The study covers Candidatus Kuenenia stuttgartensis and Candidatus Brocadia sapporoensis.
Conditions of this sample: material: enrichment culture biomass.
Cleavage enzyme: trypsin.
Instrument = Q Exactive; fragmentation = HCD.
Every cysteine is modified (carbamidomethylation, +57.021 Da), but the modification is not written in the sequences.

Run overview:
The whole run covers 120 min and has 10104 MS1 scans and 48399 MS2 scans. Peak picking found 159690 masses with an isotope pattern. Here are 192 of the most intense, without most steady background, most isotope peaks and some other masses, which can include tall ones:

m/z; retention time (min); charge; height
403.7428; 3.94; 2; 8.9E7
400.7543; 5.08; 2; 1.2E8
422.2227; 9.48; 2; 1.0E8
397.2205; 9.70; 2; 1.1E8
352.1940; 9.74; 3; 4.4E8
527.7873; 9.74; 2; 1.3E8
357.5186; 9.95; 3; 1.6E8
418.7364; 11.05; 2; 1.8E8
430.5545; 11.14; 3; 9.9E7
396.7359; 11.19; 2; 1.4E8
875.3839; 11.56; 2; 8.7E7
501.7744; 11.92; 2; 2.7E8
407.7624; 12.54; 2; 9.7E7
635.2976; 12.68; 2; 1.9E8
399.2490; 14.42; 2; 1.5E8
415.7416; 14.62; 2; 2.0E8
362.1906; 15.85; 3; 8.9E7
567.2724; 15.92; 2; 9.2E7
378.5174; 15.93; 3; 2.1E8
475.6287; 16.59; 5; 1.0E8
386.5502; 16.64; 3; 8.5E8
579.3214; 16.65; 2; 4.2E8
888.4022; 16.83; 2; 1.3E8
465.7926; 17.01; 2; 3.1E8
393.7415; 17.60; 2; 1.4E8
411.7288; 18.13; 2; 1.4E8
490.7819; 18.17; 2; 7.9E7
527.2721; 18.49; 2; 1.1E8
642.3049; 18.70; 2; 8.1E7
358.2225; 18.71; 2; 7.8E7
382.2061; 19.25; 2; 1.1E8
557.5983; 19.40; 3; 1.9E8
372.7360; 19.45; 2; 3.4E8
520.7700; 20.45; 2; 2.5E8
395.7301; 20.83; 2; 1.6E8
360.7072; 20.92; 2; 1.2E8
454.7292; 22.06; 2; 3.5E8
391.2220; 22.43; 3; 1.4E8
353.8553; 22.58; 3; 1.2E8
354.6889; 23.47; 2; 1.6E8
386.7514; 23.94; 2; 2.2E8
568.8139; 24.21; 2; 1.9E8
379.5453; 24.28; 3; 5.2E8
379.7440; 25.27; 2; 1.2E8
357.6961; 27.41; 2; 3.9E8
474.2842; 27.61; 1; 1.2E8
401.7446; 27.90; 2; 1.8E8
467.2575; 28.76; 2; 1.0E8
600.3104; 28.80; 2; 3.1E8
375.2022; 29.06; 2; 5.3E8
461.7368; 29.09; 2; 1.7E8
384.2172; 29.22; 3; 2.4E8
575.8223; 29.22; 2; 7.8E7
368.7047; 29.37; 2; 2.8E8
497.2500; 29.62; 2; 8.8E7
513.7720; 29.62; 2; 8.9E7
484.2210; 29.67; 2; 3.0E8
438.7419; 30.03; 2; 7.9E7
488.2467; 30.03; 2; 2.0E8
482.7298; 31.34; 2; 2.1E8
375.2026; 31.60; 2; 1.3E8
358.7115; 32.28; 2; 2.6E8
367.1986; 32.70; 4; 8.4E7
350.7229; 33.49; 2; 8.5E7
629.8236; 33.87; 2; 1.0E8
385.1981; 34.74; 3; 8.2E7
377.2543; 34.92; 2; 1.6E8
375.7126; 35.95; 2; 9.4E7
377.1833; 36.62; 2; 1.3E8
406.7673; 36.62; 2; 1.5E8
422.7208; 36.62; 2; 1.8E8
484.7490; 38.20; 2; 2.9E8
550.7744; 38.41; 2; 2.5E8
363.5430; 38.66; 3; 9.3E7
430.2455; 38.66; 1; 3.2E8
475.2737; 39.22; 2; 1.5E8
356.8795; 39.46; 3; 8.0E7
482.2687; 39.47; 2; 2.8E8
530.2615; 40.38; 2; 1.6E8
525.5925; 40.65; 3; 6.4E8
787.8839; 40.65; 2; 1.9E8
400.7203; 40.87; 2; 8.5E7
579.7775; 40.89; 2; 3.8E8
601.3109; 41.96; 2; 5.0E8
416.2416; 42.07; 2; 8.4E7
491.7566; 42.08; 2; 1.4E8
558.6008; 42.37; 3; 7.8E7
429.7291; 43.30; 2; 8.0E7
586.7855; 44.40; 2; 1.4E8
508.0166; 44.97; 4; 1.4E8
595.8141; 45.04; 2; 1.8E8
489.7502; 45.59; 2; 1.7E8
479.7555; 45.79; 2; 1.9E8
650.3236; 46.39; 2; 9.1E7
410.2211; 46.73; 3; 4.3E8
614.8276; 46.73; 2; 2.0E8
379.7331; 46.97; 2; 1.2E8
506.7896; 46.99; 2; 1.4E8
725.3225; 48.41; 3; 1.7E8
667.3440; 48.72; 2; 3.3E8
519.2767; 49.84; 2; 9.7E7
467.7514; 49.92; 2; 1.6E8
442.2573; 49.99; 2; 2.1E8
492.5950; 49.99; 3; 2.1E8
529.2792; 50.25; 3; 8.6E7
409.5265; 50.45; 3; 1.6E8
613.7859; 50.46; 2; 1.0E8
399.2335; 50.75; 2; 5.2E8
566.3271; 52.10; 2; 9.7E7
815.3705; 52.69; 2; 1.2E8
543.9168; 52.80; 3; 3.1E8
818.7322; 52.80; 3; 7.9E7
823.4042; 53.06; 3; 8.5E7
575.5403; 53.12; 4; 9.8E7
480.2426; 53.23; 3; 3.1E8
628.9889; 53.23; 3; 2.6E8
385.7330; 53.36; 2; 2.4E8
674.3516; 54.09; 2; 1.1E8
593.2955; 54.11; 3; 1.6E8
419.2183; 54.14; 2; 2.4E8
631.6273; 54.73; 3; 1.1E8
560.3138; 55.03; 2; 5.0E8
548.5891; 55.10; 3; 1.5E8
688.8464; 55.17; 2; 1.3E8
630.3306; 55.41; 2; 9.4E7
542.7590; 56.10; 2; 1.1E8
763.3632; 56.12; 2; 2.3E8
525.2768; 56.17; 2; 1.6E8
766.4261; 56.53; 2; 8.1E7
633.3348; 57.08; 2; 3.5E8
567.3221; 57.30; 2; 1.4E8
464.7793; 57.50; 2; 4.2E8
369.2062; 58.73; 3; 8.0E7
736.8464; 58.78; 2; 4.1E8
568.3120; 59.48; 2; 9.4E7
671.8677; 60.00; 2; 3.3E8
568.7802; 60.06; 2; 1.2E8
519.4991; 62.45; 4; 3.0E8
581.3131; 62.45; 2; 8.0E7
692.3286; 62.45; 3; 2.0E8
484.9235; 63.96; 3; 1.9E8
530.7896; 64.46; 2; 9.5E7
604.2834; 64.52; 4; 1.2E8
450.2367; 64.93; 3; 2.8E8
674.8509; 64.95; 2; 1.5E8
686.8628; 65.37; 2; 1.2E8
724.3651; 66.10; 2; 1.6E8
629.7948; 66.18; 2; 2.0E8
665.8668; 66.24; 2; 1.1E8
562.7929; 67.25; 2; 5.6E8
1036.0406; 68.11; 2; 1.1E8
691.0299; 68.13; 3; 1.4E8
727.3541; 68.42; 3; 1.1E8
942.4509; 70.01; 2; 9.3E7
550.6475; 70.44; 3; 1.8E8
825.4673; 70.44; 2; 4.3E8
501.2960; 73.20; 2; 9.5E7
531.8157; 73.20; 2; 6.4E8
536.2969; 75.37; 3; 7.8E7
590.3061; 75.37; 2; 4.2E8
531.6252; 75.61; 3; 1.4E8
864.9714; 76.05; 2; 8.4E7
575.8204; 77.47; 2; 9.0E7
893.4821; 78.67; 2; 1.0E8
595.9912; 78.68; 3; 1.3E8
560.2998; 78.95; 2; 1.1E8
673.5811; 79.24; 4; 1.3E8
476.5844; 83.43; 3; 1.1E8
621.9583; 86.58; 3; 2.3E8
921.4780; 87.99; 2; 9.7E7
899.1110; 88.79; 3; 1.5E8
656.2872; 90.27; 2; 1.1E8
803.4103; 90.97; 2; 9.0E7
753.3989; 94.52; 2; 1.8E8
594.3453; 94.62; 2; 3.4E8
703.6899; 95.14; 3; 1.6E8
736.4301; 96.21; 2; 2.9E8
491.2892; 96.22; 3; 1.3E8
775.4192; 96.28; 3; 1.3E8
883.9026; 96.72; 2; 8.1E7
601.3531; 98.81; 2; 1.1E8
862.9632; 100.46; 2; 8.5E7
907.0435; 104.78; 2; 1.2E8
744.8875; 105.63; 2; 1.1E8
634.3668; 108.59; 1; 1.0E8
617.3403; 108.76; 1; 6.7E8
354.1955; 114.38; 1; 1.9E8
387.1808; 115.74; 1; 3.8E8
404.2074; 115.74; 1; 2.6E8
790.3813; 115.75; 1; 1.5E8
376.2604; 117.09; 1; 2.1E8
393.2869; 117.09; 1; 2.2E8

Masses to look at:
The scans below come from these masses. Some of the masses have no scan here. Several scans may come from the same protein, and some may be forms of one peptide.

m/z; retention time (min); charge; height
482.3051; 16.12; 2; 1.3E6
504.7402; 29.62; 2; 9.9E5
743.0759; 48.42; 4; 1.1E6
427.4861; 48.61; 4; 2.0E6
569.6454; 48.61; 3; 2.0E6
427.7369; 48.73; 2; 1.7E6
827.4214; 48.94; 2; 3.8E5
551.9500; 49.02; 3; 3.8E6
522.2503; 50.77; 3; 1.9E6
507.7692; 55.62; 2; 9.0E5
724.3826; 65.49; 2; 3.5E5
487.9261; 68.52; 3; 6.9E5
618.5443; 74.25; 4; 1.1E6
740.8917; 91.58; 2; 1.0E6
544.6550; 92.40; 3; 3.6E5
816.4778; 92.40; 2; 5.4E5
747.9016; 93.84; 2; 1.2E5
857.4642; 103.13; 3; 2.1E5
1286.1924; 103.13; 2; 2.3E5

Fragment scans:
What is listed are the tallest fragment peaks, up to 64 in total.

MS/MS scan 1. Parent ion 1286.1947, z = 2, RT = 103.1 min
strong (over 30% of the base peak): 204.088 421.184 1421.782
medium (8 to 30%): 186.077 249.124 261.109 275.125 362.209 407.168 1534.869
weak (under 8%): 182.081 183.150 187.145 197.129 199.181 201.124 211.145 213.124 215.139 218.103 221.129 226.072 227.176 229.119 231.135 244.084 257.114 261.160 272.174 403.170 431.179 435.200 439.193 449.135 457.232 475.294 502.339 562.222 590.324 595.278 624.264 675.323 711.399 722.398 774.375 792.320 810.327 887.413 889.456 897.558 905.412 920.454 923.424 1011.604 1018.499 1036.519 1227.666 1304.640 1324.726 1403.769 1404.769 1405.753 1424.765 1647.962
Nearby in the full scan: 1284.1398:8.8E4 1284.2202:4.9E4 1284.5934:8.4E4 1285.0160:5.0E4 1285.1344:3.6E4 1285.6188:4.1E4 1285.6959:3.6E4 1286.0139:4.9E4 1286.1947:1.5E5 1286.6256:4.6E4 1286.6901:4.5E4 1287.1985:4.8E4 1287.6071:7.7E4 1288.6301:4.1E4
Interpretation: TFLIDDSMIIPPSENPAQVTIIR as its M+1 isotope
Confidence in the match: secure, 99%
From: Aconitate hydratase A (acnA, Q1Q0V3, Kuenenia stuttgartiensis)
Peaks accounted for: {"internal IP-CO": 183.150, "internal TI-CO": 187.145, "internal TI-H2O": 197.129, "internal LI-CO": 199.181, "internal VT": 201.124, "internal IP": 211.145, "internal TI": 215.139, "a2": 221.129, "internal LI": 227.176, "internal ID": 229.119, "b2": 249.124, "internal FL": 261.160, "b3": 362.209, "internal IDDS": 431.179, "internal DDSM": 449.135, "internal LIDD": 457.232, "b4": 475.294, "y4": 502.339, "b5": 590.324, "y13^2+": 711.399, "b7-H2O": 774.375, "y8": 897.558, "b8-H2O": 905.412, "b8": 923.424, "y9": 1011.604, "b9-H2O": 1018.499, "b9": 1036.519, "y11": 1227.666, "y12": 1324.726, "y13-H2O": 1403.769, "y13-NH3": 1404.769, "y13": 1421.782, "y14": 1534.869, "y15": 1647.962}

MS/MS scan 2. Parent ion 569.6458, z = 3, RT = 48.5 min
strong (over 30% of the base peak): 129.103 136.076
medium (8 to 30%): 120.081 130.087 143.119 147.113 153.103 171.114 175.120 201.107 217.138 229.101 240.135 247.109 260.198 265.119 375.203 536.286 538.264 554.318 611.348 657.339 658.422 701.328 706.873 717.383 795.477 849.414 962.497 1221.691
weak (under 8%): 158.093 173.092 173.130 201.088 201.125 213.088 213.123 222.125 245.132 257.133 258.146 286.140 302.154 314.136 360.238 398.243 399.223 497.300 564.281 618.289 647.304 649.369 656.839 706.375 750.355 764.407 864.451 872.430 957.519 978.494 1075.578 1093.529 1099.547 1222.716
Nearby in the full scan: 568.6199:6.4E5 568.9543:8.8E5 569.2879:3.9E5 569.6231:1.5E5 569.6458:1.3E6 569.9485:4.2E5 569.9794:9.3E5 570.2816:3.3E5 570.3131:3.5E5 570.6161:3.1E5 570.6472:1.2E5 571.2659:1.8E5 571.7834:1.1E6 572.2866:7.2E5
Interpretation: KEPMPDTLHGEVLLK
Confidence in the match: secure, 99%
From: Aconitate hydratase A (acnA, Q1Q0V3, Kuenenia stuttgartiensis)
Peaks accounted for: {"y1-H2O": 129.103, "y1-NH3": 130.087, "y1": 147.113, "b2-H2O": 240.135, "b2": 258.146, "y2": 260.198, "y7^2+": 398.243, "y11^2+": 611.348, "b11^2+": 618.289, "y6": 658.422, "y7": 795.477, "y11": 1221.691}
Looks chimeric with: EYVGRPSTLYYAER, 3+, precursor 568.62. Ions: y1 175.120, y3 375.203, y4 538.264, y5 701.328, y9 1099.547

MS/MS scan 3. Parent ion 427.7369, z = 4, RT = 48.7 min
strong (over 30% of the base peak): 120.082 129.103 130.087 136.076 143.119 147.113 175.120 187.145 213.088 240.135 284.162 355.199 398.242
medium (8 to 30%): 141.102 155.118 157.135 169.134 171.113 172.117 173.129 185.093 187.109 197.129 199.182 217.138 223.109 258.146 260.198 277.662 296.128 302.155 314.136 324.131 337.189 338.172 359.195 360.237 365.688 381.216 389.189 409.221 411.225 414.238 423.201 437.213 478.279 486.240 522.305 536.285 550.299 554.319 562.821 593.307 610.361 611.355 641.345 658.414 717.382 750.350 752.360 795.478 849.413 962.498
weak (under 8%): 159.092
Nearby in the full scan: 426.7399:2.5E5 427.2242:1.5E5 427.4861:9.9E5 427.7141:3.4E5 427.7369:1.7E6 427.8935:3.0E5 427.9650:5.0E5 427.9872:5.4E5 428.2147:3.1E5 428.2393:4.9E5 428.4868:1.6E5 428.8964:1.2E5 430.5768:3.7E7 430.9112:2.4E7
Interpretation: KEPMPDTLHGEVLLK as its M+1 isotope
Confidence in the match: secure, 99%
From: Aconitate hydratase A (acnA, Q1Q0V3, Kuenenia stuttgartiensis)
Peaks accounted for: {"y1-H2O": 129.103, "y1-NH3": 130.087, "y1": 147.113, "y3^2+": 187.145, "b2-H2O": 240.135, "b2": 258.146, "y2": 260.198, "internal PDT-H2O": 296.128, "internal PDT": 314.136, "internal HGE": 324.131, "b3-H2O": 337.189, "b3-NH3": 338.172, "b3": 355.199, "y7^2+": 398.242, "internal TLHG": 409.221, "internal HGEV": 423.201, "internal LHGE": 437.213, "b4": 486.240, "y10^2+": 562.821, "y6": 658.414, "y7": 795.478}

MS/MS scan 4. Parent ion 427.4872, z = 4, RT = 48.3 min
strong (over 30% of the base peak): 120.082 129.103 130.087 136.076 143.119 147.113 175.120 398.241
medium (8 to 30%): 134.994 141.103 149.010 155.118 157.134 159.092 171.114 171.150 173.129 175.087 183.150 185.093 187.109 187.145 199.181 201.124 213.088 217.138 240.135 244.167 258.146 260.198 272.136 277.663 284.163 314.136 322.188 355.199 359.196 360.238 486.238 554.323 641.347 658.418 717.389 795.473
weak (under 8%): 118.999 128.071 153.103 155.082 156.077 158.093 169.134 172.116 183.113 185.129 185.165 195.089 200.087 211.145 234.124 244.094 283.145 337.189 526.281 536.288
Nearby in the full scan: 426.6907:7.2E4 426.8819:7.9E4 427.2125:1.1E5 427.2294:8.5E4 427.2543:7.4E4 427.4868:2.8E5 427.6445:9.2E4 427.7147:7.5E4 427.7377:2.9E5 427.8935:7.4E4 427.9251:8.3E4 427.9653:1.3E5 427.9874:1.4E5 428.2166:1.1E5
Same neutral mass as scan 2, in a different charge state and at about the same time. The peaks in common include scan 2's b2, y1, y2, y6, y7 and y7^2+.
Interpretation: KEPMPDTLHGEVLLK
Confidence in the match: secure, 99%
From: Aconitate hydratase A (acnA, Q1Q0V3, Kuenenia stuttgartiensis)
Peaks accounted for: {"y1-H2O": 129.103, "y1-NH3": 130.087, "y1": 147.113, "y3^2+": 187.145, "b2-H2O": 240.135, "b2": 258.146, "y2": 260.198, "b5-H2O^2+": 283.145, "internal PDT": 314.136, "b3-H2O": 337.189, "b3": 355.199, "y7^2+": 398.241, "b4": 486.238, "y6": 658.418, "y7": 795.473}

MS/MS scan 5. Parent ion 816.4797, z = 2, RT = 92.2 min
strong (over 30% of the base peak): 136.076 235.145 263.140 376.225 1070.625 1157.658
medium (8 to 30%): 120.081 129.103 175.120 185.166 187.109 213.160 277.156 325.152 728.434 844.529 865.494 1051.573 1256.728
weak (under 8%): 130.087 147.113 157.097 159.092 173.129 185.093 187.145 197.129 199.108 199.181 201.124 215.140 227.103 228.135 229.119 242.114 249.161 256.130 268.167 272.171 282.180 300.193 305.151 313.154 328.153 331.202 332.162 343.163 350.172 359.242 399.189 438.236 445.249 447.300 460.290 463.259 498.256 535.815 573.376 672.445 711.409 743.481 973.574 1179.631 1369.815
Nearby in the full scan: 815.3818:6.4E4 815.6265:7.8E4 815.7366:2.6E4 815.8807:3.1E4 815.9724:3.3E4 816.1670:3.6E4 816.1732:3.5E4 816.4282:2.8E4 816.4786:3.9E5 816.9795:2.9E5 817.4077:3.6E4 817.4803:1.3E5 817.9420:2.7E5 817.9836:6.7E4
Interpretation: VYLVSPETAVITAIR
Confidence in the match: secure, 99%
From: Aconitate hydratase A (acnA, Q1Q0V3, Kuenenia stuttgartiensis)
Peaks accounted for: {"imm Y": 136.076, "internal SP-CO": 157.097, "y1": 175.120, "internal SP": 185.093, "internal LV-CO": 185.166, "internal VS": 187.109, "internal IT-CO": 187.145, "internal IT-H2O": 197.129, "internal PE-CO": 199.108, "internal LV": 213.160, "internal IT": 215.140, "internal PE": 227.103, "a2": 235.145, "internal YL-CO": 249.161, "b2": 263.140, "internal YL": 277.156, "internal LVS-H2O": 282.180, "internal LVS": 300.193, "internal PET": 328.153, "y3": 359.242, "b3": 376.225, "internal PETA": 399.189, "y4": 460.290, "internal YLVS": 463.259, "internal PETAV": 498.256, "y10^2+": 535.815, "y5": 573.376, "y6": 672.445, "y7": 743.481, "y8": 844.529, "y9": 973.574, "y10": 1070.625, "y11": 1157.658, "y12": 1256.728, "y13": 1369.815}

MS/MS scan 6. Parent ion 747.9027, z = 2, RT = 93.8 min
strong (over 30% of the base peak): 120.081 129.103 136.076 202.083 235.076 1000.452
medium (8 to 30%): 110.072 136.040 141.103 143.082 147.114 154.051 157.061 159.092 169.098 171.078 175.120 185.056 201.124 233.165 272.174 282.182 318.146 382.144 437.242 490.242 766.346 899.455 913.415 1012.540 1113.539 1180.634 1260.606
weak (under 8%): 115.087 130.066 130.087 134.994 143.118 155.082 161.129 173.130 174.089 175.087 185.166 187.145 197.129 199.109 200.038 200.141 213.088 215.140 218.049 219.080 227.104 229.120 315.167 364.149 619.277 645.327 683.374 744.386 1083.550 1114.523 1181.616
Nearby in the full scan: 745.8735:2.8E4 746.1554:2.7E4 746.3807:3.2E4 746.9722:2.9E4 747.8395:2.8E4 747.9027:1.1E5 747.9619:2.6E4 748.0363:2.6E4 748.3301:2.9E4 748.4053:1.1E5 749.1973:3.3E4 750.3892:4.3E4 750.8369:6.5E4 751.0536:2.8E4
Interpretation: SNIPAISEFVFE(me)K
Confidence in the match: probable, 85%
From: Aconitate hydratase A (acnA, Q1Q0V3, Kuenenia stuttgartiensis)
Peaks accounted for: {"imm F": 120.081, "y1-H2O": 129.103, "y1-NH3": 130.087, "y1": 147.114, "a2": 174.089, "b2-NH3": 185.056, "b2": 202.083, "internal IPA": 282.182, "b3": 315.167, "internal SEF": 364.149, "y3": 437.242, "internal PAISEF": 645.327, "b7": 683.374, "y7": 899.455, "y8": 1012.540, "y10": 1180.634}

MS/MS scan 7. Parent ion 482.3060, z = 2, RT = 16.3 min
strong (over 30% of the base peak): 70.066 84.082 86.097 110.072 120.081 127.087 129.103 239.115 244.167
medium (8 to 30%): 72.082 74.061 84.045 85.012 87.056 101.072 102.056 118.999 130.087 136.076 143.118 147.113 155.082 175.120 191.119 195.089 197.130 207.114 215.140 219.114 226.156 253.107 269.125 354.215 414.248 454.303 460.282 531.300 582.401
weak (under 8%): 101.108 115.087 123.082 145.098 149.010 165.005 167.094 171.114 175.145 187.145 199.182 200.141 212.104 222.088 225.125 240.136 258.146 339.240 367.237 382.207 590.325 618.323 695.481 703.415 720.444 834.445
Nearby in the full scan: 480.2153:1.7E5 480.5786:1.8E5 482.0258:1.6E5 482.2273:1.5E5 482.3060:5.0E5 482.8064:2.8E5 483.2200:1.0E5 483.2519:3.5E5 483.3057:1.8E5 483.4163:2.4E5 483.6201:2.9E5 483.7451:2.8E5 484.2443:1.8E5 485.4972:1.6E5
Interpretation: GPNIKPLPK
Confidence in the match: secure, 99%
From: Aconitate hydratase A (acnA, Q1Q0V3, Kuenenia stuttgartiensis)
Peaks accounted for: {"imm P": 70.066, "imm K-NH3": 84.082, "imm L/I": 86.097, "imm N": 87.056, "imm K": 101.108, "a2": 127.087, "y1-H2O": 129.103, "y1-NH3": 130.087, "y1": 147.113, "b2": 155.082, "y2-H2O": 226.156, "y2": 244.167, "b3": 269.125, "y3-H2O": 339.240, "a4": 354.215, "b4": 382.207, "y4": 454.303, "y5": 582.401, "b6-NH3": 590.325, "y6": 695.481, "b7-NH3": 703.415, "b7": 720.444}

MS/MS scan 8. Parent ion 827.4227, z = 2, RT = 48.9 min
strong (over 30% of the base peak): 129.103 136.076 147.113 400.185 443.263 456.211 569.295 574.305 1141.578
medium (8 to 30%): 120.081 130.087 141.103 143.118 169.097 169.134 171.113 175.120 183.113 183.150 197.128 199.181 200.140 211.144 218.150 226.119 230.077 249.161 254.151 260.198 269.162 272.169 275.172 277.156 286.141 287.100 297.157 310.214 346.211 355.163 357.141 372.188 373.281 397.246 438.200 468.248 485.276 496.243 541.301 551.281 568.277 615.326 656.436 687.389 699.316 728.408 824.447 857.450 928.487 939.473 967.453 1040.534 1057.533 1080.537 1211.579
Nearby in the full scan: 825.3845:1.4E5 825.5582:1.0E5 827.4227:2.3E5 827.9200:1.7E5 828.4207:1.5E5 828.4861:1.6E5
Interpretation: LGDNITTDHIMPAGAK
Confidence in the match: secure, 99%
From: Aconitate hydratase A (acnA, Q1Q0V3, Kuenenia stuttgartiensis)
Peaks accounted for: {"y1-H2O": 129.103, "y1-NH3": 130.087, "a2": 143.118, "y1": 147.113, "b2": 171.113, "y2-H2O": 200.140, "y2": 218.150, "internal PAG": 226.119, "y3": 275.172, "b3": 286.141, "internal GDN": 287.100, "internal PAGA": 297.157, "y4": 346.211, "a4": 372.188, "b4": 400.185, "y5": 443.263, "b5-NH3": 496.243, "y6": 574.305, "y7": 687.389, "y8": 824.447, "y9": 939.473, "b9": 967.453, "y10": 1040.534, "b10": 1080.537, "y11": 1141.578, "b11": 1211.579}

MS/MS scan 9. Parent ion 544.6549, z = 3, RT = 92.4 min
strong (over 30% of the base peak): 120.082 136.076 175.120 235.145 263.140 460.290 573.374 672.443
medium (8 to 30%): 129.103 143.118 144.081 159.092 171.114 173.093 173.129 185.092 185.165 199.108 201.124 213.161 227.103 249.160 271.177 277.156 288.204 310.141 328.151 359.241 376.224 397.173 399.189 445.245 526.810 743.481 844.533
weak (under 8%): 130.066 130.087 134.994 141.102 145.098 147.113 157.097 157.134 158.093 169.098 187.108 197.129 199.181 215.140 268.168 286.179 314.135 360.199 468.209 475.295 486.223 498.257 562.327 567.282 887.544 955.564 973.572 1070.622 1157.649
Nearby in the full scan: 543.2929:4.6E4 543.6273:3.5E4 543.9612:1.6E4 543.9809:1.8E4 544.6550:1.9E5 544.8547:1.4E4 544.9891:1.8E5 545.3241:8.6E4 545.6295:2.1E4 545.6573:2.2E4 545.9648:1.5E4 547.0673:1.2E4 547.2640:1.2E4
Same neutral mass as scan 5, at another charge and at about the same time. The peaks in common include that scan's y4, y5, y6, y7, y8, y9, y10 and y11.
Interpretation: VYLVSPETAVITAIR
Confidence in the match: secure, 99%
From: Aconitate hydratase A (acnA, Q1Q0V3, Kuenenia stuttgartiensis)
Peaks accounted for: {"imm Y": 136.076, "internal AV-CO": 143.118, "internal TA-CO": 145.098, "internal SP-CO": 157.097, "y1-NH3": 158.093, "internal VS-H2O": 169.098, "internal AV": 171.114, "internal TA": 173.093, "y1": 175.120, "internal SP": 185.092, "internal LV-CO": 185.165, "internal VS": 187.108, "internal IT-H2O": 197.129, "internal PE-CO": 199.108, "internal LV": 213.161, "internal IT": 215.140, "internal PE": 227.103, "a2": 235.145, "internal YL-CO": 249.160, "b2": 263.140, "internal ITA-H2O": 268.168, "y2-NH3": 271.177, "internal YL": 277.156, "internal ITA": 286.179, "y2": 288.204, "internal PET-H2O": 310.141, "internal SPE": 314.135, "internal PET": 328.151, "y3": 359.241, "b3": 376.224, "internal PETA": 399.189, "y4": 460.290, "b4": 475.295, "internal PETAV": 498.257, "y10-H2O^2+": 526.810, "b5": 562.327, "y5": 573.374, "y6": 672.443, "y7": 743.481, "y8": 844.533, "y9-H2O": 955.564, "y9": 973.572, "y10": 1070.622, "y11": 1157.649}

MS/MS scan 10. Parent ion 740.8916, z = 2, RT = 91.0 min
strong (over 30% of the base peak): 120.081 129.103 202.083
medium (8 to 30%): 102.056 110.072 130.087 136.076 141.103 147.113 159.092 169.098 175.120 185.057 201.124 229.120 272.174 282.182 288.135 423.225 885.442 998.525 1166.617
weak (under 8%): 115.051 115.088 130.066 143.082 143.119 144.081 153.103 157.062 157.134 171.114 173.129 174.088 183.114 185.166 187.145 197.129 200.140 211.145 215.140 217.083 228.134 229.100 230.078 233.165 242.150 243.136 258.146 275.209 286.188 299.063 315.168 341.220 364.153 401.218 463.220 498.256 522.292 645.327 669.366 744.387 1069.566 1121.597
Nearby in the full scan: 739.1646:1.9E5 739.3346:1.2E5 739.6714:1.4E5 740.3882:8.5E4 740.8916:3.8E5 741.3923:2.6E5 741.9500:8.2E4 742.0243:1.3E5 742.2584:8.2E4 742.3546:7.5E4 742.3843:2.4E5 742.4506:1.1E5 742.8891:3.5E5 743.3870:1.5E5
Against scan 6, the neutral mass is about 14.02 Da lighter. The peaks in common include that scan's b2, b3 and y1. Shifted by that mass: that scan's y3 to 423.225, y7 to 885.442, y8 to 998.525, y10 to 1166.617.
Interpretation: SNIPAISEFVFEK
Confidence in the match: secure, 99%
From: Aconitate hydratase A (acnA, Q1Q0V3, Kuenenia stuttgartiensis)
Peaks accounted for: {"imm E": 102.056, "imm F": 120.081, "y1-H2O": 129.103, "y1-NH3": 130.087, "y1": 147.113, "a2": 174.088, "b2-NH3": 185.057, "b2": 202.083, "y2-H2O": 258.146, "internal IPA": 282.182, "b3": 315.168, "internal SEF": 364.153, "y3": 423.225, "internal SEFV": 463.220, "internal PAISE": 498.256, "y4": 522.292, "internal PAISEF": 645.327, "y5": 669.366, "y7": 885.442, "y8": 998.525, "y9": 1069.566, "y10": 1166.617}

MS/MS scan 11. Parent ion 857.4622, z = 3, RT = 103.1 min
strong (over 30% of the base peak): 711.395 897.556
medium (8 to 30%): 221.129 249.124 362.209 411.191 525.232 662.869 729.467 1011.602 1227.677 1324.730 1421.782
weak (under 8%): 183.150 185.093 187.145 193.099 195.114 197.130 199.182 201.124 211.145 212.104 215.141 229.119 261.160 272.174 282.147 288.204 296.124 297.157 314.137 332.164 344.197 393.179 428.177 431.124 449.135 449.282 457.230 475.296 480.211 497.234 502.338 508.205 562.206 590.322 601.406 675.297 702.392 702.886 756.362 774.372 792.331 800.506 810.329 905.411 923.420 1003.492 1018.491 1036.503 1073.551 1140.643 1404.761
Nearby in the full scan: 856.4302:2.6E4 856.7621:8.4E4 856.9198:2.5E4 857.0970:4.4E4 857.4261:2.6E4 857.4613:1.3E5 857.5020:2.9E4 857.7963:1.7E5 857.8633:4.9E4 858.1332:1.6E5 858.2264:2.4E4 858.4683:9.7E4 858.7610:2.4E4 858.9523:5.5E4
Interpretation: TFLIDDSMIIPPSENPAQVTIIR
Confidence in the match: secure, 99%
From: Aconitate hydratase A (acnA, Q1Q0V3, Kuenenia stuttgartiensis)
Peaks accounted for: {"internal IP-CO": 183.150, "internal PS": 185.093, "internal TI-CO": 187.145, "internal PP": 195.114, "internal TI-H2O": 197.130, "internal VT": 201.124, "internal IP": 211.145, "internal NP": 212.104, "internal TI": 215.141, "a2": 221.129, "internal ID": 229.119, "b2": 249.124, "internal FL": 261.160, "internal PPS": 282.147, "y2": 288.204, "internal PSE-H2O": 296.124, "internal PAQ": 297.157, "internal PSE": 314.137, "internal SMI": 332.164, "b3-H2O": 344.197, "b3": 362.209, "internal PPSE": 411.191, "internal PSEN": 428.177, "internal DDSM": 449.135, "y8^2+": 449.282, "internal LIDD": 457.230, "b4": 475.296, "y4": 502.338, "internal PPSEN": 525.232, "b5": 590.322, "y5": 601.406, "y12^2+": 662.869, "y13-H2O^2+": 702.392, "y13-NH3^2+": 702.886, "y13^2+": 711.395, "y6": 729.467, "b7-H2O": 774.372, "y7": 800.506, "y8": 897.556, "b8-H2O": 905.411, "b8": 923.420, "y9": 1011.602, "b9-H2O": 1018.491, "b9": 1036.503, "y10": 1140.643, "y11": 1227.677, "y12": 1324.730, "y13-NH3": 1404.761, "y13": 1421.782}

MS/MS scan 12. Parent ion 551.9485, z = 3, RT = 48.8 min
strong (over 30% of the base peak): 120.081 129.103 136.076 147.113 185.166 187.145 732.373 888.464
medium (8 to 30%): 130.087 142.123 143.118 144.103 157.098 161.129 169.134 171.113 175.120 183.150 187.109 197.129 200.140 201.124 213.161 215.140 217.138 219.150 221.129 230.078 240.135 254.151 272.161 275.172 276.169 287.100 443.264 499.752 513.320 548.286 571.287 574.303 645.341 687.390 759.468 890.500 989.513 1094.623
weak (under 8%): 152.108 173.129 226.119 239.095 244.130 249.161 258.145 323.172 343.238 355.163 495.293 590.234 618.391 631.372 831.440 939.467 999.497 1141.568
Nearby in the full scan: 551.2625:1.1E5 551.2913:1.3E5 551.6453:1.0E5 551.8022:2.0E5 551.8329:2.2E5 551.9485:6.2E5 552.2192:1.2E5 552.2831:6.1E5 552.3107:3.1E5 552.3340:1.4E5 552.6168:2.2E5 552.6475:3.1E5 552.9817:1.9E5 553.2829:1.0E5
Same neutral mass as scan 8, in a different charge state and at about the same time. Shared peaks include that scan's b2, y1, y3, y5, y6, y7, y9 and y11.
Interpretation: LGDNITTDHIMPAGAK
Confidence in the match: secure, 99%
From: Aconitate hydratase A (acnA, Q1Q0V3, Kuenenia stuttgartiensis)
Peaks accounted for: {"y1-H2O": 129.103, "y1-NH3": 130.087, "a2": 143.118, "y1": 147.113, "b2": 171.113, "y2-H2O": 200.140, "y2-NH3": 201.124, "a3": 258.145, "y3": 275.172, "y5": 443.264, "y11^2+": 571.287, "y6": 574.303, "y7": 687.390, "y9": 939.467, "y11": 1141.568}

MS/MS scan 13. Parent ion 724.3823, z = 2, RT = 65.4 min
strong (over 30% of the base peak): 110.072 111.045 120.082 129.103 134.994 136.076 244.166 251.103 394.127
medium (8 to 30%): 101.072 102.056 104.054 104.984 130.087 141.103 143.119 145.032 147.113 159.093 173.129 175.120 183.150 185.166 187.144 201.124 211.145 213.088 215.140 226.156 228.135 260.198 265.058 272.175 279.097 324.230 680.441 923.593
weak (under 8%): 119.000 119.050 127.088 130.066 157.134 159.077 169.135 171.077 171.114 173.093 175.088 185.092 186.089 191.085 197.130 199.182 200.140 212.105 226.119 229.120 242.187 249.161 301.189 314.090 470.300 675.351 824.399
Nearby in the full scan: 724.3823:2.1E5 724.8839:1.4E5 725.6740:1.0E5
Interpretation: DYDMPIIIKDPK
Confidence in the match: probable, 90%
From: Aconitate hydratase A (acnA, Q1Q0V3, Kuenenia stuttgartiensis)
Peaks accounted for: {"imm M": 104.054, "y1-H2O": 129.103, "y1-NH3": 130.087, "imm Y": 136.076, "y1": 147.113, "y2-H2O": 226.156, "y2": 244.166, "a2": 251.103, "b2": 279.097, "internal PII": 324.230, "b3": 394.127, "internal IIKD": 470.300, "internal PIIIKD": 680.441, "y8": 923.593}

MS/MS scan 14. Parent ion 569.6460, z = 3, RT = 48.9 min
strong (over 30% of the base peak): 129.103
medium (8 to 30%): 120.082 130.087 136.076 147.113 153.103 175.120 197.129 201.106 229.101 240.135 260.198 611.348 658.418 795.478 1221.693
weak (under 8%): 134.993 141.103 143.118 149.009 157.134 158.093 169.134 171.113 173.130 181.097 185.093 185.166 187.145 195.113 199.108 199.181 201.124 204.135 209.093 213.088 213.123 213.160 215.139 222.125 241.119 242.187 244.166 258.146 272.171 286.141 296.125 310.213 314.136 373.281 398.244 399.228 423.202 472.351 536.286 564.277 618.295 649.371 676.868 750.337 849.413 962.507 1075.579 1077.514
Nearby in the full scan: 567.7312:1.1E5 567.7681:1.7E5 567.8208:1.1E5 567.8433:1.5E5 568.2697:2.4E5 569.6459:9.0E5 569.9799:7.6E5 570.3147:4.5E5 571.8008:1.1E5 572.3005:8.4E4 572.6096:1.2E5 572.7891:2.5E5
Same precursor as scan 2 and at about the same time. The peaks in common include that scan's b11^2+, y1, y2, y6, y7, y7^2+, y11 and y11^2+.
Interpretation: KEPMPDTLHGEVLLK
Confidence in the match: secure, 99%
From: Aconitate hydratase A (acnA, Q1Q0V3, Kuenenia stuttgartiensis)
Peaks accounted for: {"y1-H2O": 129.103, "y1-NH3": 130.087, "y1": 147.113, "y3^2+": 187.145, "b2-H2O": 240.135, "b2-NH3": 241.119, "y2-H2O": 242.187, "b2": 258.146, "y2": 260.198, "internal GEV": 286.141, "internal PDT-H2O": 296.125, "internal PDT": 314.136, "y3": 373.281, "y7^2+": 398.244, "internal GEVL": 399.228, "internal HGEV": 423.202, "y4": 472.351, "internal PDTLH": 564.277, "y11^2+": 611.348, "b11^2+": 618.295, "y6": 658.418, "y12^2+": 676.868, "y7": 795.478, "y11": 1221.693}

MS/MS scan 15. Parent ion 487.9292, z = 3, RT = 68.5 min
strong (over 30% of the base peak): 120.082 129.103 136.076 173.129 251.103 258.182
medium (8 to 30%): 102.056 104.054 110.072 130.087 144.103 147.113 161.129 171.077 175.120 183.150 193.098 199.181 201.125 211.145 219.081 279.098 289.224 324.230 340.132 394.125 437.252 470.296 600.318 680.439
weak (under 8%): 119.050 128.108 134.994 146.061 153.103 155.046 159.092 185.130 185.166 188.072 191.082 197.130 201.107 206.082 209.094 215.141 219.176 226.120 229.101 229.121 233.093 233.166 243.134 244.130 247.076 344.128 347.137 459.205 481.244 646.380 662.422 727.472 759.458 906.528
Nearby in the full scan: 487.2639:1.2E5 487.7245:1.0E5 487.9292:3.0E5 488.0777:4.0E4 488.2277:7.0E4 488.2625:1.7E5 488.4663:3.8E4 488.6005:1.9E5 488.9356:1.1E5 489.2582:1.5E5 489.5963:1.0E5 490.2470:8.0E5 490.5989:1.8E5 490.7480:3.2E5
Interpretation: unknown

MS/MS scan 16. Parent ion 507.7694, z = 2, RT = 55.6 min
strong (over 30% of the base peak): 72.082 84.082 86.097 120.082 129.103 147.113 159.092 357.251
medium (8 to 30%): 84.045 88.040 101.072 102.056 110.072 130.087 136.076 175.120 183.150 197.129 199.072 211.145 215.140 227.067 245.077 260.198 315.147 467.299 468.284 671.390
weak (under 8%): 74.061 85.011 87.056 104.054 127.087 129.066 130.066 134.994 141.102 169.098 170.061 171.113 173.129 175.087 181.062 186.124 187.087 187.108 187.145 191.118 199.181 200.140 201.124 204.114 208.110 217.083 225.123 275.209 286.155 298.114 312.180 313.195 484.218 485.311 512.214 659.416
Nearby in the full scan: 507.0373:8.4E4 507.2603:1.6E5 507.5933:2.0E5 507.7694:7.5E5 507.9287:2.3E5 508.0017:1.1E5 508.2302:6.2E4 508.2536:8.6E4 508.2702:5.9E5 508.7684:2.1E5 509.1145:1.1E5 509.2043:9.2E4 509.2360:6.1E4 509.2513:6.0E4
Interpretation: EDVWQPLK
Confidence in the match: secure, 99%
From: Aconitate hydratase A (acnA, Q1Q0V3, Kuenenia stuttgartiensis)
Peaks accounted for: {"imm V": 72.082, "imm E-H2O": 84.045, "imm K-NH3": 84.082, "imm L/I": 86.097, "imm D": 88.040, "imm Q": 101.072, "a1": 102.056, "y1-H2O": 129.103, "y1-NH3": 130.087, "y1": 147.113, "imm W": 159.092, "internal PL-CO": 183.150, "internal PL": 211.145, "a2": 217.083, "b2-H2O": 227.067, "b2": 245.077, "y2": 260.198, "internal VW": 286.155, "internal WQ": 315.147, "y3": 357.251, "y4-H2O": 467.299, "y4-NH3": 468.284, "y4": 485.311, "b4-H2O": 512.214, "y5": 671.390}

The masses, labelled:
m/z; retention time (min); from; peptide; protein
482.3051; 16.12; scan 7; GPNIKPLPK; acnA
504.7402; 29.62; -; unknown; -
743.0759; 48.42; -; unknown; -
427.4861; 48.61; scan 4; KEPMPDTLHGEVLLK; acnA
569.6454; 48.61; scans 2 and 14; KEPMPDTLHGEVLLK; acnA
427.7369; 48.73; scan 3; KEPMPDTLHGEVLLK as its M+1 isotope; acnA
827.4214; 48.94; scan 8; LGDNITTDHIMPAGAK; acnA
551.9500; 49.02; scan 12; LGDNITTDHIMPAGAK; acnA
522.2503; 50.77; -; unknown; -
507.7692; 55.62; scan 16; EDVWQPLK; acnA
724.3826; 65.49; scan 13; DYDMPIIIKDPK; acnA
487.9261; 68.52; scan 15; unknown; -
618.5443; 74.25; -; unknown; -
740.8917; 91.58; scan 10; SNIPAISEFVFEK; acnA
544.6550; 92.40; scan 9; VYLVSPETAVITAIR; acnA
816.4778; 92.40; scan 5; VYLVSPETAVITAIR; acnA
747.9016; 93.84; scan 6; SNIPAISEFVFE(me)K; acnA
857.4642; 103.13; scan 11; TFLIDDSMIIPPSENPAQVTIIR; acnA
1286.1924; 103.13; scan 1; TFLIDDSMIIPPSENPAQVTIIR as its M+1 isotope; acnA

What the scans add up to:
- Scans 1, 2, 3, 4, 5, 6, 7, 8, 9, 10, 11, 12, 13, 14 and 16: 8 peptides of Aconitate hydratase A (acnA, Q1Q0V3, Kuenenia stuttgartiensis). These scans cover residues 240-247, 392-406, 414-488 and 494-506 of its 641 residues.